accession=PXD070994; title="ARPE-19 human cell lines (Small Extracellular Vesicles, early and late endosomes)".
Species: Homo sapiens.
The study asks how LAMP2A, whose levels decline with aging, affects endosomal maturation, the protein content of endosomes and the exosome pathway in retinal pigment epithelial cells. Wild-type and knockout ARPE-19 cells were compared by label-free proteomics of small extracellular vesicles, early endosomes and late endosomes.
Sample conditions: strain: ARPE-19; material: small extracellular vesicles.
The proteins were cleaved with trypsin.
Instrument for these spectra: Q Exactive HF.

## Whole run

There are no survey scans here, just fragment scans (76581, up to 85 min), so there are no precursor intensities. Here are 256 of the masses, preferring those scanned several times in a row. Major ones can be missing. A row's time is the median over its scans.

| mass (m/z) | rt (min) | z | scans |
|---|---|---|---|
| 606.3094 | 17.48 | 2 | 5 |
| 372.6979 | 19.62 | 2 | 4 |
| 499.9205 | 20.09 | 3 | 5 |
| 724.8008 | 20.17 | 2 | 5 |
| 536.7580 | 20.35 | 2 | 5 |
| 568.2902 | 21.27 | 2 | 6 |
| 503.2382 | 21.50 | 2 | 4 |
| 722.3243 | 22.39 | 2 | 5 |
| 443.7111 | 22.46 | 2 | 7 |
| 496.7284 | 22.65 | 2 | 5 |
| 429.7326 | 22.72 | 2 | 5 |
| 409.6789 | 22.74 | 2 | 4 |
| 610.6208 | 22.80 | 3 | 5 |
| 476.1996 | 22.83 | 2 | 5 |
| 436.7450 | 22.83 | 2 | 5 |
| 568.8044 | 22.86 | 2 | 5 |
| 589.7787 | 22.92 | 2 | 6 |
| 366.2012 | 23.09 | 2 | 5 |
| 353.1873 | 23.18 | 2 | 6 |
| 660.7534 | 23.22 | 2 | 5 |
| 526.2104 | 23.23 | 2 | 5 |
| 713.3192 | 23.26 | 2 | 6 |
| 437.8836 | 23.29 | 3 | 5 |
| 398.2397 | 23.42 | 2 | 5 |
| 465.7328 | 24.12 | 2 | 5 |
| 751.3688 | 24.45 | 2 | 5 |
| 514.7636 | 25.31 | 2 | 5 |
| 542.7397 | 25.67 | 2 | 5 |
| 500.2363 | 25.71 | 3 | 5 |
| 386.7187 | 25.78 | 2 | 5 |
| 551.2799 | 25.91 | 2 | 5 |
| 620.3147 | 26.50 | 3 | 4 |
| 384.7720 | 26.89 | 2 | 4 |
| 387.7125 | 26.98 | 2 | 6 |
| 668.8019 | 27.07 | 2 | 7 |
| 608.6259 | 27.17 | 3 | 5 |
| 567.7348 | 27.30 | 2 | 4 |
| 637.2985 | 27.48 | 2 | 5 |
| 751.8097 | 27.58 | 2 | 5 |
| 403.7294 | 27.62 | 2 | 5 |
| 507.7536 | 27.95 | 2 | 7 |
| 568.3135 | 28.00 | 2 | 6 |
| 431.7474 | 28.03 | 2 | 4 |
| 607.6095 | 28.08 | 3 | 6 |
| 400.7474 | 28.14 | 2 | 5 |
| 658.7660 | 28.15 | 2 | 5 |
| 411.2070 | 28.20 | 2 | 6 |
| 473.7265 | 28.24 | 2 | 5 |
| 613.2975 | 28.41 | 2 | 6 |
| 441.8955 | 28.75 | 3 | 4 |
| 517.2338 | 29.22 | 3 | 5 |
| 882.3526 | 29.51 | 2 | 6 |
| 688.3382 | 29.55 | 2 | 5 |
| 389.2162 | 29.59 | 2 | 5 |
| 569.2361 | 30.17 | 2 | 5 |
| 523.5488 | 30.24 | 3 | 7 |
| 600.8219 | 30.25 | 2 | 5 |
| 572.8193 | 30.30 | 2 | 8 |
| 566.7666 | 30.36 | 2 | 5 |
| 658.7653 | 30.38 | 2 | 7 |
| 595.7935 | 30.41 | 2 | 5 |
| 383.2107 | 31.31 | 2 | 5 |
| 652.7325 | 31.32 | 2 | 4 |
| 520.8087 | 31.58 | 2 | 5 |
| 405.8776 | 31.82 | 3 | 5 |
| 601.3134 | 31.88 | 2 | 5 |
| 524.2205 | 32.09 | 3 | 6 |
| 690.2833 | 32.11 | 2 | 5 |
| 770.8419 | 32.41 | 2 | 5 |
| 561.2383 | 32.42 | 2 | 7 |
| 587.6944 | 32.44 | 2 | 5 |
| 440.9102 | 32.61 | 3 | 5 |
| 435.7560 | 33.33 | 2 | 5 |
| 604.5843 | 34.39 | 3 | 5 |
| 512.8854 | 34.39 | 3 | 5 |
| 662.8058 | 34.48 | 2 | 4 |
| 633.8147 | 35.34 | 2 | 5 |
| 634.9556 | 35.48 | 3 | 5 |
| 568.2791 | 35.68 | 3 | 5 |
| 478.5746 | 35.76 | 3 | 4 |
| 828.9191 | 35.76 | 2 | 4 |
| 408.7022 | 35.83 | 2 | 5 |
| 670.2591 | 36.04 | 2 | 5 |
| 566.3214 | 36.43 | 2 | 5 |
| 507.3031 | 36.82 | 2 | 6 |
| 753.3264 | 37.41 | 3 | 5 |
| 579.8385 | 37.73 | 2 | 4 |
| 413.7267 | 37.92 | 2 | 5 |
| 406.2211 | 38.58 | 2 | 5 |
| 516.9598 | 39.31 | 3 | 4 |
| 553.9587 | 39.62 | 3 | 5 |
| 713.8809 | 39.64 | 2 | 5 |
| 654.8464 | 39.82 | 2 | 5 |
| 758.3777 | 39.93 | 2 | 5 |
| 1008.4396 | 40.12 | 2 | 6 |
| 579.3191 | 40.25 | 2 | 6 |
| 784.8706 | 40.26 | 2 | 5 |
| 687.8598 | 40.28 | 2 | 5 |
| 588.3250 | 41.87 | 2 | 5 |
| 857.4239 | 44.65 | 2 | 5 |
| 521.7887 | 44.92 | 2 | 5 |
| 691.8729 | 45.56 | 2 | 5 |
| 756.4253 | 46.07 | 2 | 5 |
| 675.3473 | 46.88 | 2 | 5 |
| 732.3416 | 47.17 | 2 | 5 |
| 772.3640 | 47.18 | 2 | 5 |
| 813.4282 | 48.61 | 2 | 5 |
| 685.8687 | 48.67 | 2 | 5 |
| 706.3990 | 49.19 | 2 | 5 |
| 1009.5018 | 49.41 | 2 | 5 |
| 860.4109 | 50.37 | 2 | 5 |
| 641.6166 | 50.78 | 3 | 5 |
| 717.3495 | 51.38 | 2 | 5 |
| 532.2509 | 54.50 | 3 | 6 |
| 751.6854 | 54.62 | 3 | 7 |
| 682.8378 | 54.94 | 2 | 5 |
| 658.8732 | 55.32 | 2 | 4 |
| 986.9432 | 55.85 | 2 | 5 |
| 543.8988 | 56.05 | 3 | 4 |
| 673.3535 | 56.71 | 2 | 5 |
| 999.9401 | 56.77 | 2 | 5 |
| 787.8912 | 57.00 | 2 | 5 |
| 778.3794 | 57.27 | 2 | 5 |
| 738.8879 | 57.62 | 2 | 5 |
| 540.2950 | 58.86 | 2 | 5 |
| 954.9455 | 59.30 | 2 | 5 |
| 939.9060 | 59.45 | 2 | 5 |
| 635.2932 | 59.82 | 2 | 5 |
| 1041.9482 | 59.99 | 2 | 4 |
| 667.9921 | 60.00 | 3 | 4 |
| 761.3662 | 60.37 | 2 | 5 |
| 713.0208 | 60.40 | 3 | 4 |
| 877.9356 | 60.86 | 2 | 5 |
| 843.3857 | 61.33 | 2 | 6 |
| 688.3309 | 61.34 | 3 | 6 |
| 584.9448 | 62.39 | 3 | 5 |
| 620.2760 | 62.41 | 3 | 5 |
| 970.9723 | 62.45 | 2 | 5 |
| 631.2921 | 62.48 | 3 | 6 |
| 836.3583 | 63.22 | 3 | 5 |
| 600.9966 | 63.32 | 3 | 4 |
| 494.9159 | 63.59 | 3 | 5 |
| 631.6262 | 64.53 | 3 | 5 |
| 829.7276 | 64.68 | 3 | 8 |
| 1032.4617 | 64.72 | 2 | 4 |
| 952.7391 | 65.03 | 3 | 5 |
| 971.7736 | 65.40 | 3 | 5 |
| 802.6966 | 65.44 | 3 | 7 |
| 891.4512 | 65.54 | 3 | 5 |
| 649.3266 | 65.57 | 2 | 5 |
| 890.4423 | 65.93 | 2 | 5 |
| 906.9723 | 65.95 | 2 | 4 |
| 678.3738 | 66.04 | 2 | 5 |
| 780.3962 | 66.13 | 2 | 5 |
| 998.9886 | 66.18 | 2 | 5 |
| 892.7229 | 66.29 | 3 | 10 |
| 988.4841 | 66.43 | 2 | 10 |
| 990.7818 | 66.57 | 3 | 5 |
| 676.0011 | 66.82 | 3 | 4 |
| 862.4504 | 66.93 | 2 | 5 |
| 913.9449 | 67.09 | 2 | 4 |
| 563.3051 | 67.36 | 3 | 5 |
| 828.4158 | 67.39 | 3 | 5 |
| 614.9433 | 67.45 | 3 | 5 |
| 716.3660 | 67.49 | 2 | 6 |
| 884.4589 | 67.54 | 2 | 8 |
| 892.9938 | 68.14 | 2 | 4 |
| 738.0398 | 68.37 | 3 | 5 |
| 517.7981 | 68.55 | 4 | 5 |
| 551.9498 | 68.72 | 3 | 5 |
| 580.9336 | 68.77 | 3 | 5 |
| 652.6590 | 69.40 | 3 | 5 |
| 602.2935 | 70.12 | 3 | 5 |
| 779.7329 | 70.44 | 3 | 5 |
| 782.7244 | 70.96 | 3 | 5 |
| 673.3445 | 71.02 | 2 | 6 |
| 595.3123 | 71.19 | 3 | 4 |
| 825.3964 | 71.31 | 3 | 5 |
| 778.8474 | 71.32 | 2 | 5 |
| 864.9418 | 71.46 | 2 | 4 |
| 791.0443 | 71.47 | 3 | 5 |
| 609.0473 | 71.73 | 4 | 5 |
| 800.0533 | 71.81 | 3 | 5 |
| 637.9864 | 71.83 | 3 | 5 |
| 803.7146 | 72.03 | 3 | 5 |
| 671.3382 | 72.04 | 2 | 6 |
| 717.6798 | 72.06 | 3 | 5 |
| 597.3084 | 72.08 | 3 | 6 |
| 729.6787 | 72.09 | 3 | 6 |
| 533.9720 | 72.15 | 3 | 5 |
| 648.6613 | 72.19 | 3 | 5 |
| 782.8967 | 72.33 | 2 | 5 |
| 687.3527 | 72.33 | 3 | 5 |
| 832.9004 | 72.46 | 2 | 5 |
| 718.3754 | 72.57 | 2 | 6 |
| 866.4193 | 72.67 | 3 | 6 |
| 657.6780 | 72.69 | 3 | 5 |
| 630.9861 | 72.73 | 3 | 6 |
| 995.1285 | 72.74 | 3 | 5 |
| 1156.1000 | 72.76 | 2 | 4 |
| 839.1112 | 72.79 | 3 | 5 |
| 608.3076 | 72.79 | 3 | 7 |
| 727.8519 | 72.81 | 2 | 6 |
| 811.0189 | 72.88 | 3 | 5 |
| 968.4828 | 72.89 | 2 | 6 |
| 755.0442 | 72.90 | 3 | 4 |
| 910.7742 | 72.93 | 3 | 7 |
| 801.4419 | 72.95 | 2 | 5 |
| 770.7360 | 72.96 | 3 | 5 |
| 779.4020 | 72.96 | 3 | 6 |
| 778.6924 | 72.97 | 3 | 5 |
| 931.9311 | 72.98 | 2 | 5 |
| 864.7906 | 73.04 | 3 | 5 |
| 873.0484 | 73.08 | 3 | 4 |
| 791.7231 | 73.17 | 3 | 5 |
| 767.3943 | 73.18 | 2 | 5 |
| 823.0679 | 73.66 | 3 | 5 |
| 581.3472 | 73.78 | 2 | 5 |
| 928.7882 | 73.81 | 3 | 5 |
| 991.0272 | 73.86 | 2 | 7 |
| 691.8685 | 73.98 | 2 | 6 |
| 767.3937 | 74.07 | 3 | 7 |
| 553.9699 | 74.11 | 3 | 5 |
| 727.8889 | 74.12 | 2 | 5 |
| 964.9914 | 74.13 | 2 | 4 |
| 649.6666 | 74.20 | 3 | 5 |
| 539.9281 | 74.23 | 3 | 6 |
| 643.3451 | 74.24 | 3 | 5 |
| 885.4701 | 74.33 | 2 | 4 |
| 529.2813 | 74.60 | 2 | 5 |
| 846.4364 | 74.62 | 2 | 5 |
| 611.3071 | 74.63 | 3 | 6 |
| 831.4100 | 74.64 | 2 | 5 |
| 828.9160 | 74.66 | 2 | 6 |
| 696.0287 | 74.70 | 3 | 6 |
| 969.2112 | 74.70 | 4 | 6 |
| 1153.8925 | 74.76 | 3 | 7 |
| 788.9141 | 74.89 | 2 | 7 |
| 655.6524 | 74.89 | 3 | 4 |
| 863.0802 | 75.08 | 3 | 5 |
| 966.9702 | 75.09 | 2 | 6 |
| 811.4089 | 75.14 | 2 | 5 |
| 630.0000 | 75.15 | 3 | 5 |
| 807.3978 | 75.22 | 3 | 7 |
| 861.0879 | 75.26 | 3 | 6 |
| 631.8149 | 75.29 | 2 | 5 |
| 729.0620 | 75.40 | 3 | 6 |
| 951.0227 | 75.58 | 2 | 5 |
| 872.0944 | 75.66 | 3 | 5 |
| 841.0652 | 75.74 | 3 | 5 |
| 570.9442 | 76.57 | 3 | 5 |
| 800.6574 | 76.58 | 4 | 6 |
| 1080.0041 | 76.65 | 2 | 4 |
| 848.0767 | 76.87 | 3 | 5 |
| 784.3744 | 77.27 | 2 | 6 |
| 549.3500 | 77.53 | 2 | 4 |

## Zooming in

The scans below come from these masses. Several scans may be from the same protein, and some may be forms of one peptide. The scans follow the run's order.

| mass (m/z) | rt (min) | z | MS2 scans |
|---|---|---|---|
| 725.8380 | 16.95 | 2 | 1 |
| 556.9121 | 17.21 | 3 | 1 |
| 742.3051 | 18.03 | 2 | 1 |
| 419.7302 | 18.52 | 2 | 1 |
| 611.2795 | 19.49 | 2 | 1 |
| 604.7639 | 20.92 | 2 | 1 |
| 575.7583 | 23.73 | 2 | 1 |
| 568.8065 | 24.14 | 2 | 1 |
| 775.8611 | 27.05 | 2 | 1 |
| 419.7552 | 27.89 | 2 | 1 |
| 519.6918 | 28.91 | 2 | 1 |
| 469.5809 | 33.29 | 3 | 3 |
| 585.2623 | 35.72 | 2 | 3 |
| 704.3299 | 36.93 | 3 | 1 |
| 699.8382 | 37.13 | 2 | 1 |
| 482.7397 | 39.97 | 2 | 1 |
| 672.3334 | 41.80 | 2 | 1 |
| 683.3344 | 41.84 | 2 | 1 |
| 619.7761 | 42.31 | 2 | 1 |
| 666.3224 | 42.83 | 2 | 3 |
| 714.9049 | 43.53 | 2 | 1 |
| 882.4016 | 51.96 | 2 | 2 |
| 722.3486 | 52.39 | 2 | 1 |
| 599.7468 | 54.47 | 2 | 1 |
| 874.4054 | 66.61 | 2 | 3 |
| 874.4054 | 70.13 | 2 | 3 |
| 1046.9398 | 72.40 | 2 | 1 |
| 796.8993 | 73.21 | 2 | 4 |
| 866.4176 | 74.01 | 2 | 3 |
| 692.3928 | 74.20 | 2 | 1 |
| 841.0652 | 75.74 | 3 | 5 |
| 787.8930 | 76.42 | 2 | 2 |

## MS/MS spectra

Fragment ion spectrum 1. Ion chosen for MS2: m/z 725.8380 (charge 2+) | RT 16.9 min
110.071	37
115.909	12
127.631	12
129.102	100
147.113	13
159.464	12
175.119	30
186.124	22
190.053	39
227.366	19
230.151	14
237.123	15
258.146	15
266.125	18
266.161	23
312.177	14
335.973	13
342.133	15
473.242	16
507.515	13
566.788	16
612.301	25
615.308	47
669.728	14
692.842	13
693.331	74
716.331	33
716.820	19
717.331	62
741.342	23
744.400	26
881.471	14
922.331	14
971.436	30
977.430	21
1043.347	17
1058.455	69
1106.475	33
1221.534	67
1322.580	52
Peaks accounted for: y1 +R (175.119); y2 +H (312.177); y4 +YH (612.301); y5 +E (741.342); y7 +TE (971.436); y8 +S (1058.455); y9 +Y (1221.534); y10 +T (1322.580); b2 +KT (230.151); parent-NH3²⁺ (717.331); immonium H (110.071)
Best hit: KTYSTEEYHHR (prob. 0.99)
Protein: Pro-cathepsin H (CTSH, P09668)

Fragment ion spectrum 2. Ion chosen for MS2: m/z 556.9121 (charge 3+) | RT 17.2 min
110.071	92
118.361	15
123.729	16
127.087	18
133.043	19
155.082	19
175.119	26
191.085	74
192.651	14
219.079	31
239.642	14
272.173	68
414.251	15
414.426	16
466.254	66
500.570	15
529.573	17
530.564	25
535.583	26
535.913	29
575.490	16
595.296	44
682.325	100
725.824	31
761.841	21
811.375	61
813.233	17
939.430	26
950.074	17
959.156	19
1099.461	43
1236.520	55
Peaks accounted for: y1 +R (175.119); y2 +P (272.173); y4 +GH (466.254); y5 +E (595.296); y6 +S (682.325); y7 +E (811.375); y8 +Q (939.430); y9 +C[+57.0215] (1099.461); y10 +H (1236.520); y12²⁺ +TL (725.824); b2 +M[+15.9949]A (219.079); b2-CH4SO (155.082); a2 (191.085); parent-CH4SO³⁺ (535.583); immonium H (110.071); immonium C(cam) (133.043); parent-CH4SO³⁺ 13C (535.913)
Best hit: M[+15.9949]ATLHC[+57.0215]QESEGHPR (prob. 0.99)
Protein: Junctional adhesion molecule C (JAM3, Q9BX67)

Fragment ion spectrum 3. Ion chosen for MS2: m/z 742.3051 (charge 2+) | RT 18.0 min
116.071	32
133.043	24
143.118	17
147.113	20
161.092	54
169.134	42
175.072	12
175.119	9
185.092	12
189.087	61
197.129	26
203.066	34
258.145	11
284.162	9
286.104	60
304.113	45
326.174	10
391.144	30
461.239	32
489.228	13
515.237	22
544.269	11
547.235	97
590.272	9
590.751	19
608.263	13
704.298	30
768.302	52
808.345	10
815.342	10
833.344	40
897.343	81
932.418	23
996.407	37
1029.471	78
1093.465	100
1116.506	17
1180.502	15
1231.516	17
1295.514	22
Peaks accounted for: y1 +K (147.113); y4 +GQE (461.239); y5 +M[+15.9949] (608.263); y6 +C[+57.0215] (768.302); y7 +E (897.343); y8 +V (996.407); y9 +P (1093.465); y9²⁺ (547.235); y10 +S (1180.502); y10²⁺ (590.751); y11 +D (1295.514); b2 +ST (189.087); b3 +D (304.113); b4 +S (391.144); y2-H2O (258.145); y5-CH4SO (544.269); y6-CH4SO (704.298); y7-CH4SO (833.344); y8-CH4SO (932.418); y9-CH4SO (1029.471); y9-CH4SO²⁺ (515.237); y11-CH4SO (1231.516); b3-H2O (286.104); a2 (161.092); int. PV-CO (169.134); int. DS-CO (175.072); int. SP (185.092); int. PV (197.129); int. DS (203.066); int. SPV (284.162); immonium C(cam) (133.043)
Best hit: STDSPVEC[+57.0215]M[+15.9949]GQEK (prob. 0.99)
Protein: Tissue factor (F3, P13726)

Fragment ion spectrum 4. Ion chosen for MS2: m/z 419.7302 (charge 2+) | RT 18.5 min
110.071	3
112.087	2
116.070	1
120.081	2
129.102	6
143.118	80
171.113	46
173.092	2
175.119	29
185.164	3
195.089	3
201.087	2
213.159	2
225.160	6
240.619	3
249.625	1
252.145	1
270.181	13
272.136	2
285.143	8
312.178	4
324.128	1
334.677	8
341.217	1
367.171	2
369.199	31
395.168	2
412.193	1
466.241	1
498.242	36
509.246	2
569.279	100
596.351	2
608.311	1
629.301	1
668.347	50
Peaks accounted for: y1 +R (175.119); y2 +H (312.178); y3 +G (369.199); y4 +E (498.242); y4²⁺ (249.625); y5 +A (569.279); y5²⁺ (285.143); y6 +V (668.347); y6²⁺ (334.677); b2 +GL (171.113); b3 +V (270.181); b4 +A (341.217); y4-H2O²⁺ (240.619); a2 (143.118); int. AE-CO (173.092); int. LV-CO (185.164); int. GH (195.089); int. AE (201.087); int. LV (213.159); int. EGH (324.128); int. AEGH (395.168); immonium H (110.071); immonium R-NH3 (112.087)
Best hit: GLVAEGHR (prob. 0.99)
Protein: Vinculin (VCL, P18206)

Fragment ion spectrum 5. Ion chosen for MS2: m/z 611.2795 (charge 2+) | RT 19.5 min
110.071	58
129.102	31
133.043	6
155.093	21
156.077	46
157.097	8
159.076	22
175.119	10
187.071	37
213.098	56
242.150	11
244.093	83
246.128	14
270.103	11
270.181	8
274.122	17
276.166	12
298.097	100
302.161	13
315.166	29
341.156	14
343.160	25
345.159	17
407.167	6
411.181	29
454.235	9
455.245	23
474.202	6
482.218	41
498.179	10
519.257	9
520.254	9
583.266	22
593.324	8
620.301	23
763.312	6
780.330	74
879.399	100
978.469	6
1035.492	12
Peaks accounted for: y1 +R (175.119); y2 +T (276.166); y4 +NE (519.257); y5 +T (620.301); y6 +C[+57.0215] (780.330); y7 +V (879.399); y8 +V (978.469); y9 +G (1035.492); b2 +DA (187.071); b3 +G (244.093); b4 +V (343.160); y6-NH3 (763.312); a2 (159.076); a4 (315.166); int. GV-CO (129.102); int. GV (157.097); immonium C(cam) (133.043)
Best hit: DAGVVC[+57.0215]TNETR (prob. 0.99)
Protein: Galectin-3-binding protein (LGALS3BP, Q08380)

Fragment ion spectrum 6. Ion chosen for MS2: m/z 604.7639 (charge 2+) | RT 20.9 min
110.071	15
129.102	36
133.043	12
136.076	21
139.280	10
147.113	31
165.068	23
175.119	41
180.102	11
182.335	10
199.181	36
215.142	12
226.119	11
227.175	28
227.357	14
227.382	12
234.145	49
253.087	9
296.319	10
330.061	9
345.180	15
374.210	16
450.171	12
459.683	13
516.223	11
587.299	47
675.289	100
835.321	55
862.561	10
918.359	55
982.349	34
Peaks accounted for: y1 +R (175.119); y3 +C[+57.0215]D (450.171); y5 +PQ (675.289); y6 +C[+57.0215] (835.321); y7 +M[+15.9949] (982.349); b2 +II (227.175); b3 +M[+15.9949] (374.210); y7-CH4SO (918.359); b4-H2O (516.223); a2 (199.181); int. PQ (226.119); immonium C(cam) (133.043)
Best hit: IIM[+15.9949]C[+57.0215]PQC[+57.0215]DR (prob. 0.99)
Protein: Anoctamin-6 (ANO6, Q4KMQ2)

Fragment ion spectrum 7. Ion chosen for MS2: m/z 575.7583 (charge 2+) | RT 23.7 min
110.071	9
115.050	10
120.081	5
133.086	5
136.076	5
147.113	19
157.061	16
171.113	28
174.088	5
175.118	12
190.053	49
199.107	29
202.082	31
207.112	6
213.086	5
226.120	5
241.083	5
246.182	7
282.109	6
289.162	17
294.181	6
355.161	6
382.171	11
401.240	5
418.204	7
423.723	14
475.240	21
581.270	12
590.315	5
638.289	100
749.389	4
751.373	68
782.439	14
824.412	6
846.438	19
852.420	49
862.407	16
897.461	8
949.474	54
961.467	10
Peaks accounted for: y1 +K (147.113); y2 +V (246.182); y6 (749.389); y7 +P (846.438); y7²⁺ (423.723); y8 +D (961.467); b1 +[+42.0106]-M[+15.9949] (190.053); y7-CH4SO (782.439); y8-CH4SO (897.461); b2-CH4SO (241.083)
Best hit: [+42.0106]-M[+15.9949]DPQEM[+15.9949]VVK (prob. 0.99)
Protein: Cysteine-rich tail protein 1 (CYSRT1, A8MQ03)

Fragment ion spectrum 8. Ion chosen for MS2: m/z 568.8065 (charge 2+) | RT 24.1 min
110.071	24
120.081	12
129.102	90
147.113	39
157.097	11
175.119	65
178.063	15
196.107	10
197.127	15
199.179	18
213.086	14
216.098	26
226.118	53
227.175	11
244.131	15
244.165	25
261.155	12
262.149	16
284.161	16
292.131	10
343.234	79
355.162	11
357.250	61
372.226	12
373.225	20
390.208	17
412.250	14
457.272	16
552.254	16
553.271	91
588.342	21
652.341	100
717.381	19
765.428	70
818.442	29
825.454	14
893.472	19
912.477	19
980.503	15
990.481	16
Peaks accounted for: y1 +R (175.119); y2 +S (262.149); y3 +Q (390.208); y4 +Y (553.271); y5 +V (652.341); y6 +L (765.428); y7 +Q (893.472); y8 +S (980.503); b1 +[+27.9949]-K (157.097); b2 +S (244.131); b2-H2O (226.118); b3-NH3 (355.162); b5-NH3²⁺ (284.161); a1 (129.102); int. SQ (216.098); int. YQ (292.131)
Best hit: [+27.9949]-KSQLVYQSR (prob. 0.85) / other (prob. 0.15)
Protein: Galectin-3-binding protein (LGALS3BP, Q08380)

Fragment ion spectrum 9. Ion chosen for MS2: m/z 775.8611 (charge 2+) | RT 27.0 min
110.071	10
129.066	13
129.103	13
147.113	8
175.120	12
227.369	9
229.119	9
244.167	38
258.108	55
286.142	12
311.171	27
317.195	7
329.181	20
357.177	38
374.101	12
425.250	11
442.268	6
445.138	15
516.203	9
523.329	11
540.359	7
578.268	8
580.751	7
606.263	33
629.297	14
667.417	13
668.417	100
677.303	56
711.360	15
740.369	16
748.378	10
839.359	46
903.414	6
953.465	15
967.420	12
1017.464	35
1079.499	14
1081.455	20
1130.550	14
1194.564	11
Peaks accounted for: y1 +R (175.120); y3 +AA (317.195); y7 (839.359); y8 +Q (967.420); y9 +N (1081.455); b2 +AG (129.066); b3 +E (258.108); b4 +V (357.177); y8-CH4SO (903.414); y9-CH4SO (1017.464); y10-CH4SO (1130.550); a4 (329.181); int. GEV (286.142)
Best hit: AGEVINQPMM[+15.9949]M[+15.9949]AAR (prob. 0.35) / AGEVINQPM[+15.9949]MM[+15.9949]AAR (prob. 0.35) / AGEVINQPM[+15.9949]M[+15.9949]MAAR (prob. 0.30)
Protein: Vinculin (VCL, P18206)

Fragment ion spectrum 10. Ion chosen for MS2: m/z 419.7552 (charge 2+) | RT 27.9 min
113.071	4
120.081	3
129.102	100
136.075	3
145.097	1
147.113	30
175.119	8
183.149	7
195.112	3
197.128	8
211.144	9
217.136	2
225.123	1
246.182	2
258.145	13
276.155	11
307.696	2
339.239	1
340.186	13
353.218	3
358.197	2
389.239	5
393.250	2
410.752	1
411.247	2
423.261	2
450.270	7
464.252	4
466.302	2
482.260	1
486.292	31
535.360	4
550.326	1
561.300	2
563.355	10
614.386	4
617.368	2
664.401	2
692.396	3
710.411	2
Peaks accounted for: y1 +K (147.113); y4 +EIP (486.292); y6 +LE[-18.0106] (710.411); b3 +KLE[-18.0106] (353.218); b4 +E (482.260); b6 +IP (692.396); y1-H2O (129.102); y3-H2O (339.239); b4-H2O (464.252); a6 (664.401); parent-H2O²⁺ (410.752); int. EIP (340.186)
Best hit: KLE[-18.0106]EIPK (prob. 0.55) / other (prob. 0.45)
Protein: 26S proteasome non-ATPase regulatory subunit 12 (PSMD12, O00232), if the peptide is right

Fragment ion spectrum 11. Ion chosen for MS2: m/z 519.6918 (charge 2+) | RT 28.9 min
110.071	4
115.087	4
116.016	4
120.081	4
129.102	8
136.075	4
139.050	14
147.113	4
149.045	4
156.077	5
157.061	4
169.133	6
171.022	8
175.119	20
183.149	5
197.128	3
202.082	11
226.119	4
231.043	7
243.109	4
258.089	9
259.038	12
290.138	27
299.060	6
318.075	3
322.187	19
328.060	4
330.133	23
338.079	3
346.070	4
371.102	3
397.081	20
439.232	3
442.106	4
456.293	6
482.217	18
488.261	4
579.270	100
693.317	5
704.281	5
Peaks accounted for: y1 +R (175.119); y2 +F (322.187); y3 +C[+57.0215] (482.217); y4 +P (579.270); y4²⁺ (290.138); y5 +N (693.317); b2 +C[+39.9949]D (259.038); b3 +S (346.070); b3-H2O (328.060); b4-H2O (442.106); a1 (116.016); a2 (231.043); a3 (318.075); int. SN (202.082); int. PC[+57.0215] (258.089); immonium F (120.081)
Best hit: C[+39.9949]DSNPC[+57.0215]FR (prob. 0.75) / other (prob. 0.25)
Protein: Thrombospondin-4 (THBS4, P35443), if the peptide is right

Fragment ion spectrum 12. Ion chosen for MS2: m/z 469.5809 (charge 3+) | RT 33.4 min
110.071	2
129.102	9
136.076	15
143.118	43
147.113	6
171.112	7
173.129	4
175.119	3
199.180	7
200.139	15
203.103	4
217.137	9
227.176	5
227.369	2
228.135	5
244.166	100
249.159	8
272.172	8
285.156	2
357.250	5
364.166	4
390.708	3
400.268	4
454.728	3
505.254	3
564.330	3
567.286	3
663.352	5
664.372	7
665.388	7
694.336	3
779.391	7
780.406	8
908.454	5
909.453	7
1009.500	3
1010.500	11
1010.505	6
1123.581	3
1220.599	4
Peaks accounted for: y1 +R (175.119); y2 +P (272.172); y3 +K (400.268); y5 +TY (664.372); y6 +D (779.391); y7 +E (908.454); y7²⁺ (454.728); y8 +T (1009.500); y8²⁺ (505.254); b2 +GL (171.112); b3 +N (285.156); a2 (143.118); immonium Y (136.076)
Best hit: GLNLTEDTYKPR (prob. 0.99)
Protein: Galectin-3-binding protein (LGALS3BP, Q08380)

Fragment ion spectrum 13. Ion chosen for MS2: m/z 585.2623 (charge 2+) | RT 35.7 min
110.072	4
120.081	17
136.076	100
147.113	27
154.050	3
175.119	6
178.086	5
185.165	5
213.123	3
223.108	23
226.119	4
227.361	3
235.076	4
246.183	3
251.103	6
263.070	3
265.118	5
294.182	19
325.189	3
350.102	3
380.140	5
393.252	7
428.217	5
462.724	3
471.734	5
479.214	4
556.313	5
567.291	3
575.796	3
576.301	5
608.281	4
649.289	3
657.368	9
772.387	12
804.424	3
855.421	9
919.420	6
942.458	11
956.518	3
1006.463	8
Peaks accounted for: y1 +K (147.113); y2 +F (294.182); y3 +V (393.252); y4 +Y (556.313); y5 +T (657.368); y6 +D (772.387); y7 +M[+15.9949] (919.420); y8 +S (1006.463); b2 +YS (251.103); y7-CH4SO (855.421); y8-CH4SO (942.458); a2 (223.108); int. SM[+15.9949] (235.076); int. M[+15.9949]D (263.070); int. TY (265.118); int. SM[+15.9949]D (350.102); int. DTYV (479.214); immonium F (120.081); immonium Y (136.076)
Best hit: YSM[+15.9949]DTYVFK (prob. 0.99)
Protein: Ubiquitin-conjugating enzyme E2 variant 3 (UEVLD, Q8IX04)

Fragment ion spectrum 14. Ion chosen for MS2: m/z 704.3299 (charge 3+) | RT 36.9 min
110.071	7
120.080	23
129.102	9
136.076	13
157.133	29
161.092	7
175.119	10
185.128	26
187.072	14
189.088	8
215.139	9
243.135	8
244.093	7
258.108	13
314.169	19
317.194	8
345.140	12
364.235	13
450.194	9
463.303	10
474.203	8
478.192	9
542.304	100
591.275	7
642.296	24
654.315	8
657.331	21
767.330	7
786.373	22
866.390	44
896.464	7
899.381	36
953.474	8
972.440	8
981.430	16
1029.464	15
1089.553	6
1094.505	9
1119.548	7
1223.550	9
Peaks accounted for: y1 +R (175.119); y3 +AA (317.194); y5 +PQ (542.304); y6 +D (657.331); y7 +E (786.373); y9 +GE (972.440); y10 +G (1029.464); y15²⁺ (767.330); b3 +ILH (364.235); b4 +V (463.303); b8 (896.464); b9 +G (953.474); int. GE (187.072); int. GEG (244.093); immonium H (110.071); immonium F (120.080)
Best hit: ILHVN[+0.9840]GFNGEGGEEDPQAAR (prob. 0.50) / ILHVNGFN[+0.9840]GEGGEEDPQAAR (prob. 0.45)
Protein: Guanine nucleotide-binding protein G(s) subunit alpha isoforms short (GNAS, P63092)

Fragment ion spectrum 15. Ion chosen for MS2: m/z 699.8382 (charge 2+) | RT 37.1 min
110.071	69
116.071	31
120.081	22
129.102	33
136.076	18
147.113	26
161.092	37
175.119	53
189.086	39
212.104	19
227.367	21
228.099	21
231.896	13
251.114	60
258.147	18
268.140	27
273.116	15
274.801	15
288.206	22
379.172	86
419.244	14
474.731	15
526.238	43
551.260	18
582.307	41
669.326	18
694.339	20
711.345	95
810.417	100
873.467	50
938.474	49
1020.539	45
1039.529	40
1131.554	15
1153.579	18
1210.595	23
Peaks accounted for: y1 +R (175.119); y2 +I (288.206); y3 +M (419.244); y4 +Y (582.307); y5 +E (711.345); y6 +V (810.417); y7 +Q (938.474); y8 +T (1039.529); y9 +N (1153.579); y10 +G (1210.595); b2 +ST (189.086); b3-H2O (228.099); a2 (161.092); immonium Y (136.076)
Best hit: STGNTQVEYMIR (prob. 0.99)
Protein: Intraflagellar transport protein 56 (IFT56, A0AVF1)

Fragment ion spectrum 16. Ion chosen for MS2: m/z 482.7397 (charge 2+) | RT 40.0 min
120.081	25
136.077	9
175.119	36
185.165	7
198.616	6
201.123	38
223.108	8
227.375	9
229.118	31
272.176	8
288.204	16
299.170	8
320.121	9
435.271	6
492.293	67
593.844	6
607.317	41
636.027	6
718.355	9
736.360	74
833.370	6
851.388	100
Peaks accounted for: y1 +R (175.119); y2 +L (288.204); y3 +F (435.271); y4 +G (492.293); y5 +D (607.317); y6 +E (736.360); y7 +D (851.388); b2 +LD (229.118); y6-H2O (718.355); y7-H2O (833.370); a2 (201.123); immonium F (120.081)
Best hit: LDEDGFLR (prob. 0.99)
Protein: Teneurin-3 (TENM3, Q9P273)

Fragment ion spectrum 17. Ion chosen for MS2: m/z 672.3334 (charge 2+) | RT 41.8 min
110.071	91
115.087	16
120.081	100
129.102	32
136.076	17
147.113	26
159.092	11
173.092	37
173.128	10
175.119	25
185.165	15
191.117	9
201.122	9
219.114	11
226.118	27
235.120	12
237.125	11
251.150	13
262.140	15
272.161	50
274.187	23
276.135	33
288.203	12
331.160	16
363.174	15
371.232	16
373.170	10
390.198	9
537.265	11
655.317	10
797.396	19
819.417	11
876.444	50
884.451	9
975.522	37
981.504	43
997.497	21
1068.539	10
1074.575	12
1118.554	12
Peaks accounted for: y1 +K (147.113); y2 +D (262.140); y3 +Q (390.198); y4 +F (537.265); y7 +SFL (884.451); y8 +P (981.504); y9 +H (1118.554); b2 +PQ (226.118); b3 +H (363.174); y1-H2O (129.102); y3-NH3 (373.170); int. HP (235.120); int. FQ (276.135); immonium H (110.071); immonium F (120.081)
Best hit: PQHPSFLFQDK (prob. 0.90)
Protein: Galectin-3-binding protein (LGALS3BP, Q08380)

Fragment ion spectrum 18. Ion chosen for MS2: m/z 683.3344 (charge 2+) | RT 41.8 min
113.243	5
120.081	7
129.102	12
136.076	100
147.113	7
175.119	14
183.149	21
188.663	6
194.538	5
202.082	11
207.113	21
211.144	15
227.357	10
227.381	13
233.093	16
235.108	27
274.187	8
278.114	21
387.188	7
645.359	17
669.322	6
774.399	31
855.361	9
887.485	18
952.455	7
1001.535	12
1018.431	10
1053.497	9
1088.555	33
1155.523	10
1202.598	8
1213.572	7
Peaks accounted for: y1 +R (175.119); y2 +V (274.187); y5 +EEI (645.359); y6 +E (774.399); y7 +L (887.485); y8 +N (1001.535); y9 +S (1088.555); y10 +N (1202.598); b2 +YN (278.114); int. NS (202.082); immonium Y (136.076)
Best hit: YNSNLEEEIVR (prob. 0.99)
Protein: Ras association domain-containing protein 8 (RASSF8, Q8NHQ8)

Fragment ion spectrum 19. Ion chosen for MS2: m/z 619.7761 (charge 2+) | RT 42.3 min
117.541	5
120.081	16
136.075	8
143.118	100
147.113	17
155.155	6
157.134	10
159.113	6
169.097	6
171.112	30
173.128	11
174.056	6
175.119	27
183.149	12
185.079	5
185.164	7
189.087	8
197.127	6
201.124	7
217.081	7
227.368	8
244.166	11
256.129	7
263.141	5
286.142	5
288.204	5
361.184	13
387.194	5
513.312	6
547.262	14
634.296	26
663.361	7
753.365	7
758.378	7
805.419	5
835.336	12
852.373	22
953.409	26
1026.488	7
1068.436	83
Peaks accounted for: y1 +R (175.119); y3 +GE (361.184); y4 +W (547.262); y5 +S (634.296); y6 +W[+31.9898] (852.373); y7 +T (953.409); y8 +D (1068.436); b2 +AV (171.112); b3 +D (286.142); b4 +T (387.194); y6-NH3 (835.336); a2 (143.118); int. DT-CO (189.087); int. DT (217.081)
Best hit: AVDTW[+31.9898]SWGER (prob. 0.90)
Protein: Galectin-3-binding protein (LGALS3BP, Q08380)

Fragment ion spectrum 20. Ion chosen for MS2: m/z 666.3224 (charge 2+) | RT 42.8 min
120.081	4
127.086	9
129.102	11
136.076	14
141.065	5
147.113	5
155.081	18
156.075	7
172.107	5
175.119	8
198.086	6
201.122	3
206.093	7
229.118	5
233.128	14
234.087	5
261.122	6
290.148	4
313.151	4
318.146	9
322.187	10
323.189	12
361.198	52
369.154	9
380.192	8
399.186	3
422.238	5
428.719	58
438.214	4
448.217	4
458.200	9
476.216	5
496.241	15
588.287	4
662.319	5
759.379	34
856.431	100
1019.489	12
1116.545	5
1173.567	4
Peaks accounted for: y1 +R (175.119); y2 +W (361.198); y5 +SVD (662.319); y6 +P (759.379); y6²⁺ (380.192); y7²⁺ +P (428.719); y8 +Y (1019.489); y9 +P (1116.545); y10 +G (1173.567); b4 (313.151); b5 +Y (476.216); b2-H2O (141.065); b3-H2O (198.086); b5-H2O (458.200); a5 (448.217); int. GP-CO (127.086); int. GP (155.081); int. PY-CO (233.128); int. PY (261.122); int. GPY (318.146); int. PSVD (399.186); int. PPSVD (496.241); immonium Y (136.076)
Best hit: GTGPYPPSVDWR (prob. 0.99)
Protein: Pro-cathepsin H (CTSH, P09668)

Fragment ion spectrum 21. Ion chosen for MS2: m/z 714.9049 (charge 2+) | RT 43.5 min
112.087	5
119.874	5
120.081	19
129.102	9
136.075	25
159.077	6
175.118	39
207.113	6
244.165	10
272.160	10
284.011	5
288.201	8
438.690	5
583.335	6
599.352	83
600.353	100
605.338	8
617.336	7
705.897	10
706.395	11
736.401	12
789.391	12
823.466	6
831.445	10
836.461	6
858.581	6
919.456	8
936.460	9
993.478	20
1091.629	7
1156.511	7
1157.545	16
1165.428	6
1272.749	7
Peaks accounted for: none made
Best hit: unidentified

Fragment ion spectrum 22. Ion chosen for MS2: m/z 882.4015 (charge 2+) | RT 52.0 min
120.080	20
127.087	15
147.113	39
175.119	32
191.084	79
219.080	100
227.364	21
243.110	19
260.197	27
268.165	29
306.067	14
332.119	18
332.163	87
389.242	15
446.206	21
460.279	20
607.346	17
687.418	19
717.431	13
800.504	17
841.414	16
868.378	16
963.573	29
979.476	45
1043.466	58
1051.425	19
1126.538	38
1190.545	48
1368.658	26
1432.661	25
Peaks accounted for: y1 +K (147.113); y2 +I (260.197); y3 +E (389.242); y4 +A (460.279); y5 +F (607.346); y7 +M[+15.9949]S (841.414); y9 +SD (1043.466); y10 +F (1190.545); y12 +NQ (1432.661); b2 +M[+15.9949]A (219.080); b3 +L (332.163); b4 +N (446.206); y9-CH4SO (979.476); y10-CH4SO (1126.538); b3-CH4SO (268.165); a2 (191.084); int. NQ (243.110); immonium F (120.080)
Best hit: M[+15.9949]ALNQFSDM[+15.9949]SFAEIK (prob. 0.99)
Protein: Pro-cathepsin H (CTSH, P09668)

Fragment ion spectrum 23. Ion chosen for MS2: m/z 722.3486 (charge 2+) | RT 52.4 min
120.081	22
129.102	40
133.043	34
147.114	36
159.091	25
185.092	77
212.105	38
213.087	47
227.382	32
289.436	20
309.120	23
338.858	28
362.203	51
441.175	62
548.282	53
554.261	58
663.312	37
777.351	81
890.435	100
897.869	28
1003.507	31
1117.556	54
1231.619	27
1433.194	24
Peaks accounted for: y1 +K (147.114); y3 +SQ (362.203); y4 +W (548.282); y5 +D (663.312); y6 +N (777.351); y7 +L (890.435); y8 +L (1003.507); y9 +N (1117.556); y10 +N (1231.619); b2 +DP (213.087); b4 +NN (441.175); b5 +L (554.261); y1-H2O (129.102); b3-H2O (309.120); a2 (185.092); int. PN (212.105); immonium W (159.091)
Best hit: DPNNLLNDWSQK (prob. 0.99)
Protein: 26S proteasome non-ATPase regulatory subunit 12 (PSMD12, O00232)

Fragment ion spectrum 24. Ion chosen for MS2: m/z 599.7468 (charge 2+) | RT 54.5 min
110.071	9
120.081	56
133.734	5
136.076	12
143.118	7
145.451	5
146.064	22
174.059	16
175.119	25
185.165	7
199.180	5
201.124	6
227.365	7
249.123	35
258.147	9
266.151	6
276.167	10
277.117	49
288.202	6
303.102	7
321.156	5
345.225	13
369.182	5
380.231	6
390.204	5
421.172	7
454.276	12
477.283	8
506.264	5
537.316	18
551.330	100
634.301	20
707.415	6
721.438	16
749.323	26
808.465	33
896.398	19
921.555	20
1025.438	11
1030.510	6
Peaks accounted for: y1 +R (175.119); y2 +L (288.202); y3 +G (345.225); y5 +C[+57.0215]E (634.301); y6 +D (749.323); y7 +F (896.398); y8 +E (1025.438); b1 +[+42.0106]-M (174.059); b2 +E (303.102); a1 (146.064); immonium F (120.081)
Best hit: [+42.0106]-MEFDC[+57.0215]EGLR (prob. 0.99)
Protein: Ubiquitin-conjugating enzyme E2 variant 3 (UEVLD, Q8IX04)

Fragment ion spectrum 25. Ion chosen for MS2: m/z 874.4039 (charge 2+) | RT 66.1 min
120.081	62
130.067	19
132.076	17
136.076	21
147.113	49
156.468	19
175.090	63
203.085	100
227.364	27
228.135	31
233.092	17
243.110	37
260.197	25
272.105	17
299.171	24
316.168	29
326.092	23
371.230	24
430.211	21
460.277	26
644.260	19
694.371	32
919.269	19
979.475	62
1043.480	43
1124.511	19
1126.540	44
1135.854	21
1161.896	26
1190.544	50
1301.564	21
Against scan 22, this peptide measures about 16.00 Da lighter. Recurring here: scan 22's y1, y2, y4, y9 and y10. Shifted by that mass: scan 22's b2 to 203.085, b3 to 316.168, b4 to 430.211.
Peaks accounted for: y1 +K (147.113); y2 +I (260.197); y4 +AE (460.277); y6 +SF (694.371); y9 +SDM[+15.9949] (1043.480); y10 +F (1190.544); b2 +MA (203.085); b3 +L (316.168); b4 +N (430.211); y3-H2O (371.230); y9-CH4SO (979.475); y10-CH4SO (1126.540); y11-NH3 (1301.564); a2 (175.090); int. LN (228.135); int. NQ (243.110); int. ALN (299.171); immonium F (120.081)
Best hit: MALNQFSDM[+15.9949]SFAEIK (prob. 0.99)
Protein: Pro-cathepsin H (CTSH, P09668)

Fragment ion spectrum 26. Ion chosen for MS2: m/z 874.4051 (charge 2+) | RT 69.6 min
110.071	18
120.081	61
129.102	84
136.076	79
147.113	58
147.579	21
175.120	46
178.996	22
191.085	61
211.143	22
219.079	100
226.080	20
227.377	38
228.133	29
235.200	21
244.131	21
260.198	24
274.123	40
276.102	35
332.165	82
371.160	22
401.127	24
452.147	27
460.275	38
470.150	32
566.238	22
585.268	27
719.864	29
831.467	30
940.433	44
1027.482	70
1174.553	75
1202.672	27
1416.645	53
The same precursor as scan 25, but 3 min later. A modification may sit on another residue here, which would move the fragments between the two sites. The peaks in common include scan 25's y1, y2 and y4.
Peaks accounted for: y1 +K (147.113); y2 +I (260.198); y4 +AE (460.275); y8 (940.433); y9 +S (1027.482); y10 +F (1174.553); y12 +NQ (1416.645); b2 +M[+15.9949]A (219.079); b3 +L (332.165); y1-H2O (129.102); a2 (191.085); int. LN (228.133); immonium F (120.081)
Best hit: M[+15.9949]ALNQFSDMSFAEIK (prob. 0.99)
Protein: Pro-cathepsin H (CTSH, P09668)

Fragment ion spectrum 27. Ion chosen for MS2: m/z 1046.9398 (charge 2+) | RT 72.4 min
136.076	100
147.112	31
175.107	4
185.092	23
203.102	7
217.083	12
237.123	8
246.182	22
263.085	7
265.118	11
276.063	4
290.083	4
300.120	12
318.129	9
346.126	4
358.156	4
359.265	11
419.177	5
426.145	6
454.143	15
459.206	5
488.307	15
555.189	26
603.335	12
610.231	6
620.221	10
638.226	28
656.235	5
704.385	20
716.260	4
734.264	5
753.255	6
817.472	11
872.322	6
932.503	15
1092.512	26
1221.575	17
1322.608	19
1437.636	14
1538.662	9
Peaks accounted for: y1 +K (147.112); y2 +V (246.182); y3 +I (359.265); y4 +E (488.307); y5 +D (603.335); y6 +T (704.385); y7 +L (817.472); y8 +D (932.503); y9 +C[+57.0215] (1092.512); y10 +E (1221.575); y11 +T (1322.608); y12 +D (1437.636); y13 +T (1538.662); b3 +C[+39.9949]FY (454.143); b4 +T (555.189); b5 +T (656.235); b7 +DT (872.322); b5-H2O (638.226); b6-H2O (753.255); a2 (263.085); a3 (426.145); int. TT-CO (175.107); int. TT-H2O (185.092); int. TT (203.102); int. TD (217.083); int. YT-CO (237.123); int. YT (265.118); int. C[+57.0215]D (276.063); int. TTD-H2O (300.120); int. TTD (318.129); int. DTE (346.126); int. TTDT (419.177); int. LTDE (459.206); immonium Y (136.076)
Best hit: C[+39.9949]FYTTDTEC[+57.0215]DLTDEIVK (prob. 0.70) / other (prob. 0.30)
Protein: Tissue factor (F3, P13726), if the peptide is right

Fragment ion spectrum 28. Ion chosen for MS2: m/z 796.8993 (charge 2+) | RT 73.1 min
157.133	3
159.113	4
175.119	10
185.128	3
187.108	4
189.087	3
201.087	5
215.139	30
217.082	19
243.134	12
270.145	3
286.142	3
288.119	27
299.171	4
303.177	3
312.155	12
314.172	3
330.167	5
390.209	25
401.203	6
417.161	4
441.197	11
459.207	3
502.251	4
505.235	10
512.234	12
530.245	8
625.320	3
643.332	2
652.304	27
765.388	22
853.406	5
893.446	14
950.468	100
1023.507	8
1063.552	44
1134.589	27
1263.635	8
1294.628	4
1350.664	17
Peaks accounted for: y1 +R (175.119); y2 +Q (303.177); y3 +S (390.209); y4 +D (505.235); y5 +F (652.304); y6 +I (765.388); y7 +Q (893.446); y8 +G (950.468); y9 +L (1063.552); y10 +A (1134.589); y11 +E (1263.635); y12 +S (1350.664); b2 +EL (243.134); b3 +S (330.167); b4 +E (459.207); b5 +A (530.245); b6 +L (643.332); b3-H2O (312.155); b4-H2O (441.197); b5-H2O (512.234); b6-H2O (625.320); a2 (215.139); a5 (502.251); int. AL-CO (157.133); int. AL (185.128); int. SE-CO (189.087); int. EA (201.087); int. SE (217.082); int. SEA (288.119); int. LGQ (299.171); int. EAL (314.172); int. LSEA (401.203)
Best hit: ELSEALGQIFDSQR (prob. 0.99)
Protein: Galectin-3-binding protein (LGALS3BP, Q08380)

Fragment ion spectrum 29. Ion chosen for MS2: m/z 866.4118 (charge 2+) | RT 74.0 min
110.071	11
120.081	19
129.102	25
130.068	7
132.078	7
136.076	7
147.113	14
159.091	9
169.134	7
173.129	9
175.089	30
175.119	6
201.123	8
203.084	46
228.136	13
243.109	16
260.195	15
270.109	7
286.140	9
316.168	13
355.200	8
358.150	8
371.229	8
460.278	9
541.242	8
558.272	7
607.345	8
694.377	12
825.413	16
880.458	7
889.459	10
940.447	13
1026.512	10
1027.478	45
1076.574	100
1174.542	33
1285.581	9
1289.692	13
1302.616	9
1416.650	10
Against scan 25, the neutral mass is about 15.98 Da lighter. The peaks in common include scan 25's b2, b3, y1, y2, y4 and y6. Moved by the same mass: that scan's y9 to 1027.478, y10 to 1174.542.
Peaks accounted for: y1 +K (147.113); y2 +I (260.195); y4 +AE (460.278); y5 +F (607.345); y6 +S (694.377); y7 +M (825.413); y8 +D (940.447); y9 +S (1027.478); y10 +F (1174.542); y11 +Q (1302.616); y12 +N (1416.650); b2 +MA (203.084); b3 +L (316.168); b5 +NQ (558.272); y1-H2O (129.102); y3-H2O (371.229); y11-NH3 (1285.581); b5-NH3 (541.242); a2 (175.089); int. LN (228.136); int. NQ (243.109); immonium F (120.081)
Best hit: MALNQFSDMSFAEIK (prob. 0.99)
Protein: Pro-cathepsin H (CTSH, P09668)

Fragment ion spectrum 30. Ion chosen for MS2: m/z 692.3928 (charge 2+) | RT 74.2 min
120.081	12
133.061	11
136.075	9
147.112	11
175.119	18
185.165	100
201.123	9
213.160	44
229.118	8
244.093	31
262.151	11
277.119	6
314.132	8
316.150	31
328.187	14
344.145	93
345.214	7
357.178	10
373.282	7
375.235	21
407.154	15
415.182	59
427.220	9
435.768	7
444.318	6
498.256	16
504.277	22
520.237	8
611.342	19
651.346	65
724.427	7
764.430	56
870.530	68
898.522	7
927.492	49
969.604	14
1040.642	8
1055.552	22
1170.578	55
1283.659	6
Peaks accounted for: y1 +K (147.112); y3 +LL (373.282); y4 +A (444.318); y8 (870.530); y8²⁺ (435.768); y9 +V (969.604); y10 +A (1040.642); b3 +[+27.9949]-SDL (344.145); b4 +A (415.182); a3 (316.150); int. PSEL (427.220); int. PSELA (498.256); int. PSELAL (611.342)
Best hit: [+27.9949]-SDLAVPSELALLK (prob. 0.75) / S[+27.9949]DLAVPSELALLK (prob. 0.15) / other (prob. 0.10)
Protein: Galectin-3-binding protein (LGALS3BP, Q08380)

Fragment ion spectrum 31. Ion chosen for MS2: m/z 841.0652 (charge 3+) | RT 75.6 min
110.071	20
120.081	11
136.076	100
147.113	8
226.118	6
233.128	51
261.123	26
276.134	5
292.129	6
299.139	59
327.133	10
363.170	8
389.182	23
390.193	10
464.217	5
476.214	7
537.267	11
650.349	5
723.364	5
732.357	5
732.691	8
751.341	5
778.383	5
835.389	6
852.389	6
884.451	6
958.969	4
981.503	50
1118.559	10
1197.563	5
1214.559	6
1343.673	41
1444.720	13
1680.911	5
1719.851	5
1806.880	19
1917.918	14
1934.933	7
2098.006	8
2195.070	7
Compared with scan 17, the neutral mass is about 1177.52 Da heavier. The peaks in common include that scan's y1, y3, y4, y7, y8 and y9.
Peaks accounted for: y1 +K (147.113); y3 +QD (390.193); y4 +F (537.267); y5 +L (650.349); y7 +SF (884.451); y8 +P (981.503); y9 +H (1118.559); y11 +PQ (1343.673); y12 +T (1444.720); y14 +FQ (1719.851); y15 +S (1806.880); y16 +Q (1934.933); y17 +Y (2098.006); y18 +P (2195.070); y18³⁺ (732.357); b2 +YY (327.133); y13-NH3²⁺ (778.383); y16-NH3 (1917.918); y16-H2O²⁺ (958.969); a2 (299.139); parent-NH3³⁺ (835.389); int. PQ (226.118); int. YP-CO (233.128); int. YP (261.123); int. FQ (276.134); int. YQ (292.129); int. PYQ (389.182); int. SFQT (464.217); int. PYQS (476.214); int. PYQSFQ (751.341); immonium H (110.071); immonium F (120.081); immonium Y (136.076); y18³⁺ 13C (732.691)
Best hit: YYPYQSFQTPQHPSFLFQDK (prob. 0.99)
Protein: Galectin-3-binding protein (LGALS3BP, Q08380)

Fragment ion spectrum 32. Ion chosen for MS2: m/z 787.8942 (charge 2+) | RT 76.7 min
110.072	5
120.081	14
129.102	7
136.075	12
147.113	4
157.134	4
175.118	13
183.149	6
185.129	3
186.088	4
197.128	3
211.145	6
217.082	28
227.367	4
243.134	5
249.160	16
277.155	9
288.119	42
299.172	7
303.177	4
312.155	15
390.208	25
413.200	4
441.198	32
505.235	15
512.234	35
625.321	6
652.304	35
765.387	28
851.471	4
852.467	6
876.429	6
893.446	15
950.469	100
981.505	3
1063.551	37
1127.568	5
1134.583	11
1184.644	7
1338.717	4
Against scan 28, this peptide measures about 18.01 Da lighter. The peaks in common include scan 28's y3, y4, y5, y6, y7, y8, y9 and y10. Shifted by that mass: that scan's b4 to 441.198, b5 to 512.234, b6 to 625.321.
Peaks accounted for: y1 +R (175.118); y2 +Q (303.177); y3 +S (390.208); y4 +D (505.235); y5 +F (652.304); y6 +I (765.387); y7 +Q (893.446); y8 +G (950.469); y9 +L (1063.551); y10 +A (1134.583); b2 +EL (243.134); b4 +SE[-18.0106] (441.198); b5 +A (512.234); b6 +L (625.321); b3-H2O (312.155); a4 (413.200); int. AL-CO (157.134); int. AL (185.129); int. GQ (186.088); int. LGQ (299.172); immonium F (120.081)
Best hit: ELSE[-18.0106]ALGQIFDSQR (prob. 0.60) / ELS[-18.0106]EALGQIFDSQR (prob. 0.30)
Protein: Galectin-3-binding protein (LGALS3BP, Q08380)

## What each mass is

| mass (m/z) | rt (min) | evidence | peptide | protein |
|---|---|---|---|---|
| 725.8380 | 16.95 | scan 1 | KTYSTEEYHHR | CTSH |
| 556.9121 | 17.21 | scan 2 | M[+15.9949]ATLHC[+57.0215]QESEGHPR | JAM3 |
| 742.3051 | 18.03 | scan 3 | STDSPVEC[+57.0215]M[+15.9949]GQEK | F3 |
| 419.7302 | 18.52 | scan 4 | GLVAEGHR | VCL |
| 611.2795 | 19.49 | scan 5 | DAGVVC[+57.0215]TNETR | LGALS3BP |
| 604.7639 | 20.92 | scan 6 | IIM[+15.9949]C[+57.0215]PQC[+57.0215]DR | ANO6 |
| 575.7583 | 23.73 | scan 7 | [+42.0106]-M[+15.9949]DPQEM[+15.9949]VVK | CYSRT1 |
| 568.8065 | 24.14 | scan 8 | [+27.9949]-KSQLVYQSR | LGALS3BP |
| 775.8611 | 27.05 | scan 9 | AGEVINQPMM[+15.9949]M[+15.9949]AAR (site uncertain) | VCL |
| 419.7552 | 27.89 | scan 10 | KLE[-18.0106]EIPK (uncertain) | PSMD12, if the peptide is right |
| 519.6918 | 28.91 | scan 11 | C[+39.9949]DSNPC[+57.0215]FR (uncertain) | THBS4, if the peptide is right |
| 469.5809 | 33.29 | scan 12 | GLNLTEDTYKPR | LGALS3BP |
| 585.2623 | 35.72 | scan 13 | YSM[+15.9949]DTYVFK | UEVLD |
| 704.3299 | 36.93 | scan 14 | ILHVN[+0.9840]GFNGEGGEEDPQAAR (site uncertain) | GNAS |
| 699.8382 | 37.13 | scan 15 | STGNTQVEYMIR | IFT56 |
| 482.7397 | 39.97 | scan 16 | LDEDGFLR | TENM3 |
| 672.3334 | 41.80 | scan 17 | PQHPSFLFQDK | LGALS3BP |
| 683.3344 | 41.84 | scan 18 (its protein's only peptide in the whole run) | YNSNLEEEIVR | RASSF8 (rests on one peptide) |
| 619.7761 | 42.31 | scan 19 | AVDTW[+31.9898]SWGER | LGALS3BP |
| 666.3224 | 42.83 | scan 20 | GTGPYPPSVDWR | CTSH |
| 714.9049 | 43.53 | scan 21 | unassigned | - |
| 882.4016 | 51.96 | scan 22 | M[+15.9949]ALNQFSDM[+15.9949]SFAEIK | CTSH |
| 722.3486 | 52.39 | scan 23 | DPNNLLNDWSQK | PSMD12 |
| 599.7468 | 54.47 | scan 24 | [+42.0106]-MEFDC[+57.0215]EGLR | UEVLD |
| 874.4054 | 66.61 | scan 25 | MALNQFSDM[+15.9949]SFAEIK | CTSH |
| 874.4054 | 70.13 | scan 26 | M[+15.9949]ALNQFSDMSFAEIK | CTSH |
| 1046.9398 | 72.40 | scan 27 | C[+39.9949]FYTTDTEC[+57.0215]DLTDEIVK (uncertain) | F3, if the peptide is right |
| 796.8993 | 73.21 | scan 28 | ELSEALGQIFDSQR | LGALS3BP |
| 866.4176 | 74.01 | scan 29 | MALNQFSDMSFAEIK | CTSH |
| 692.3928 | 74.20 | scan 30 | [+27.9949]-SDLAVPSELALLK (site uncertain) | LGALS3BP |
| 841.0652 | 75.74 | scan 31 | YYPYQSFQTPQHPSFLFQDK | LGALS3BP |
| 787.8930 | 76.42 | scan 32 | ELSE[-18.0106]ALGQIFDSQR (site uncertain) | LGALS3BP |

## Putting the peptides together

- Scans 1, 20, 22, 25, 26 and 29: 3 peptides of Pro-cathepsin H (CTSH, P09668). These scans cover residues 44-54, 77-91 and 112-123 of its 335 residues.
- Scans 4 and 9: 2 peptides of Vinculin (VCL, P18206). These scans cover residues 521-528 and 890-903 of its 1134 residues.
- Scans 5, 8, 12, 17, 19, 28, 30, 31 and 32: 8 peptides of Galectin-3-binding protein (LGALS3BP, Q08380). These scans cover residues 118-128, 138-151, 311-333, 396-407, 427-435 and 455-474 of its 585 residues.
- Scans 13 and 24: 2 peptides of Ubiquitin-conjugating enzyme E2 variant 3 (UEVLD, Q8IX04). These scans cover residues 1-9 and 37-45 of its 471 residues.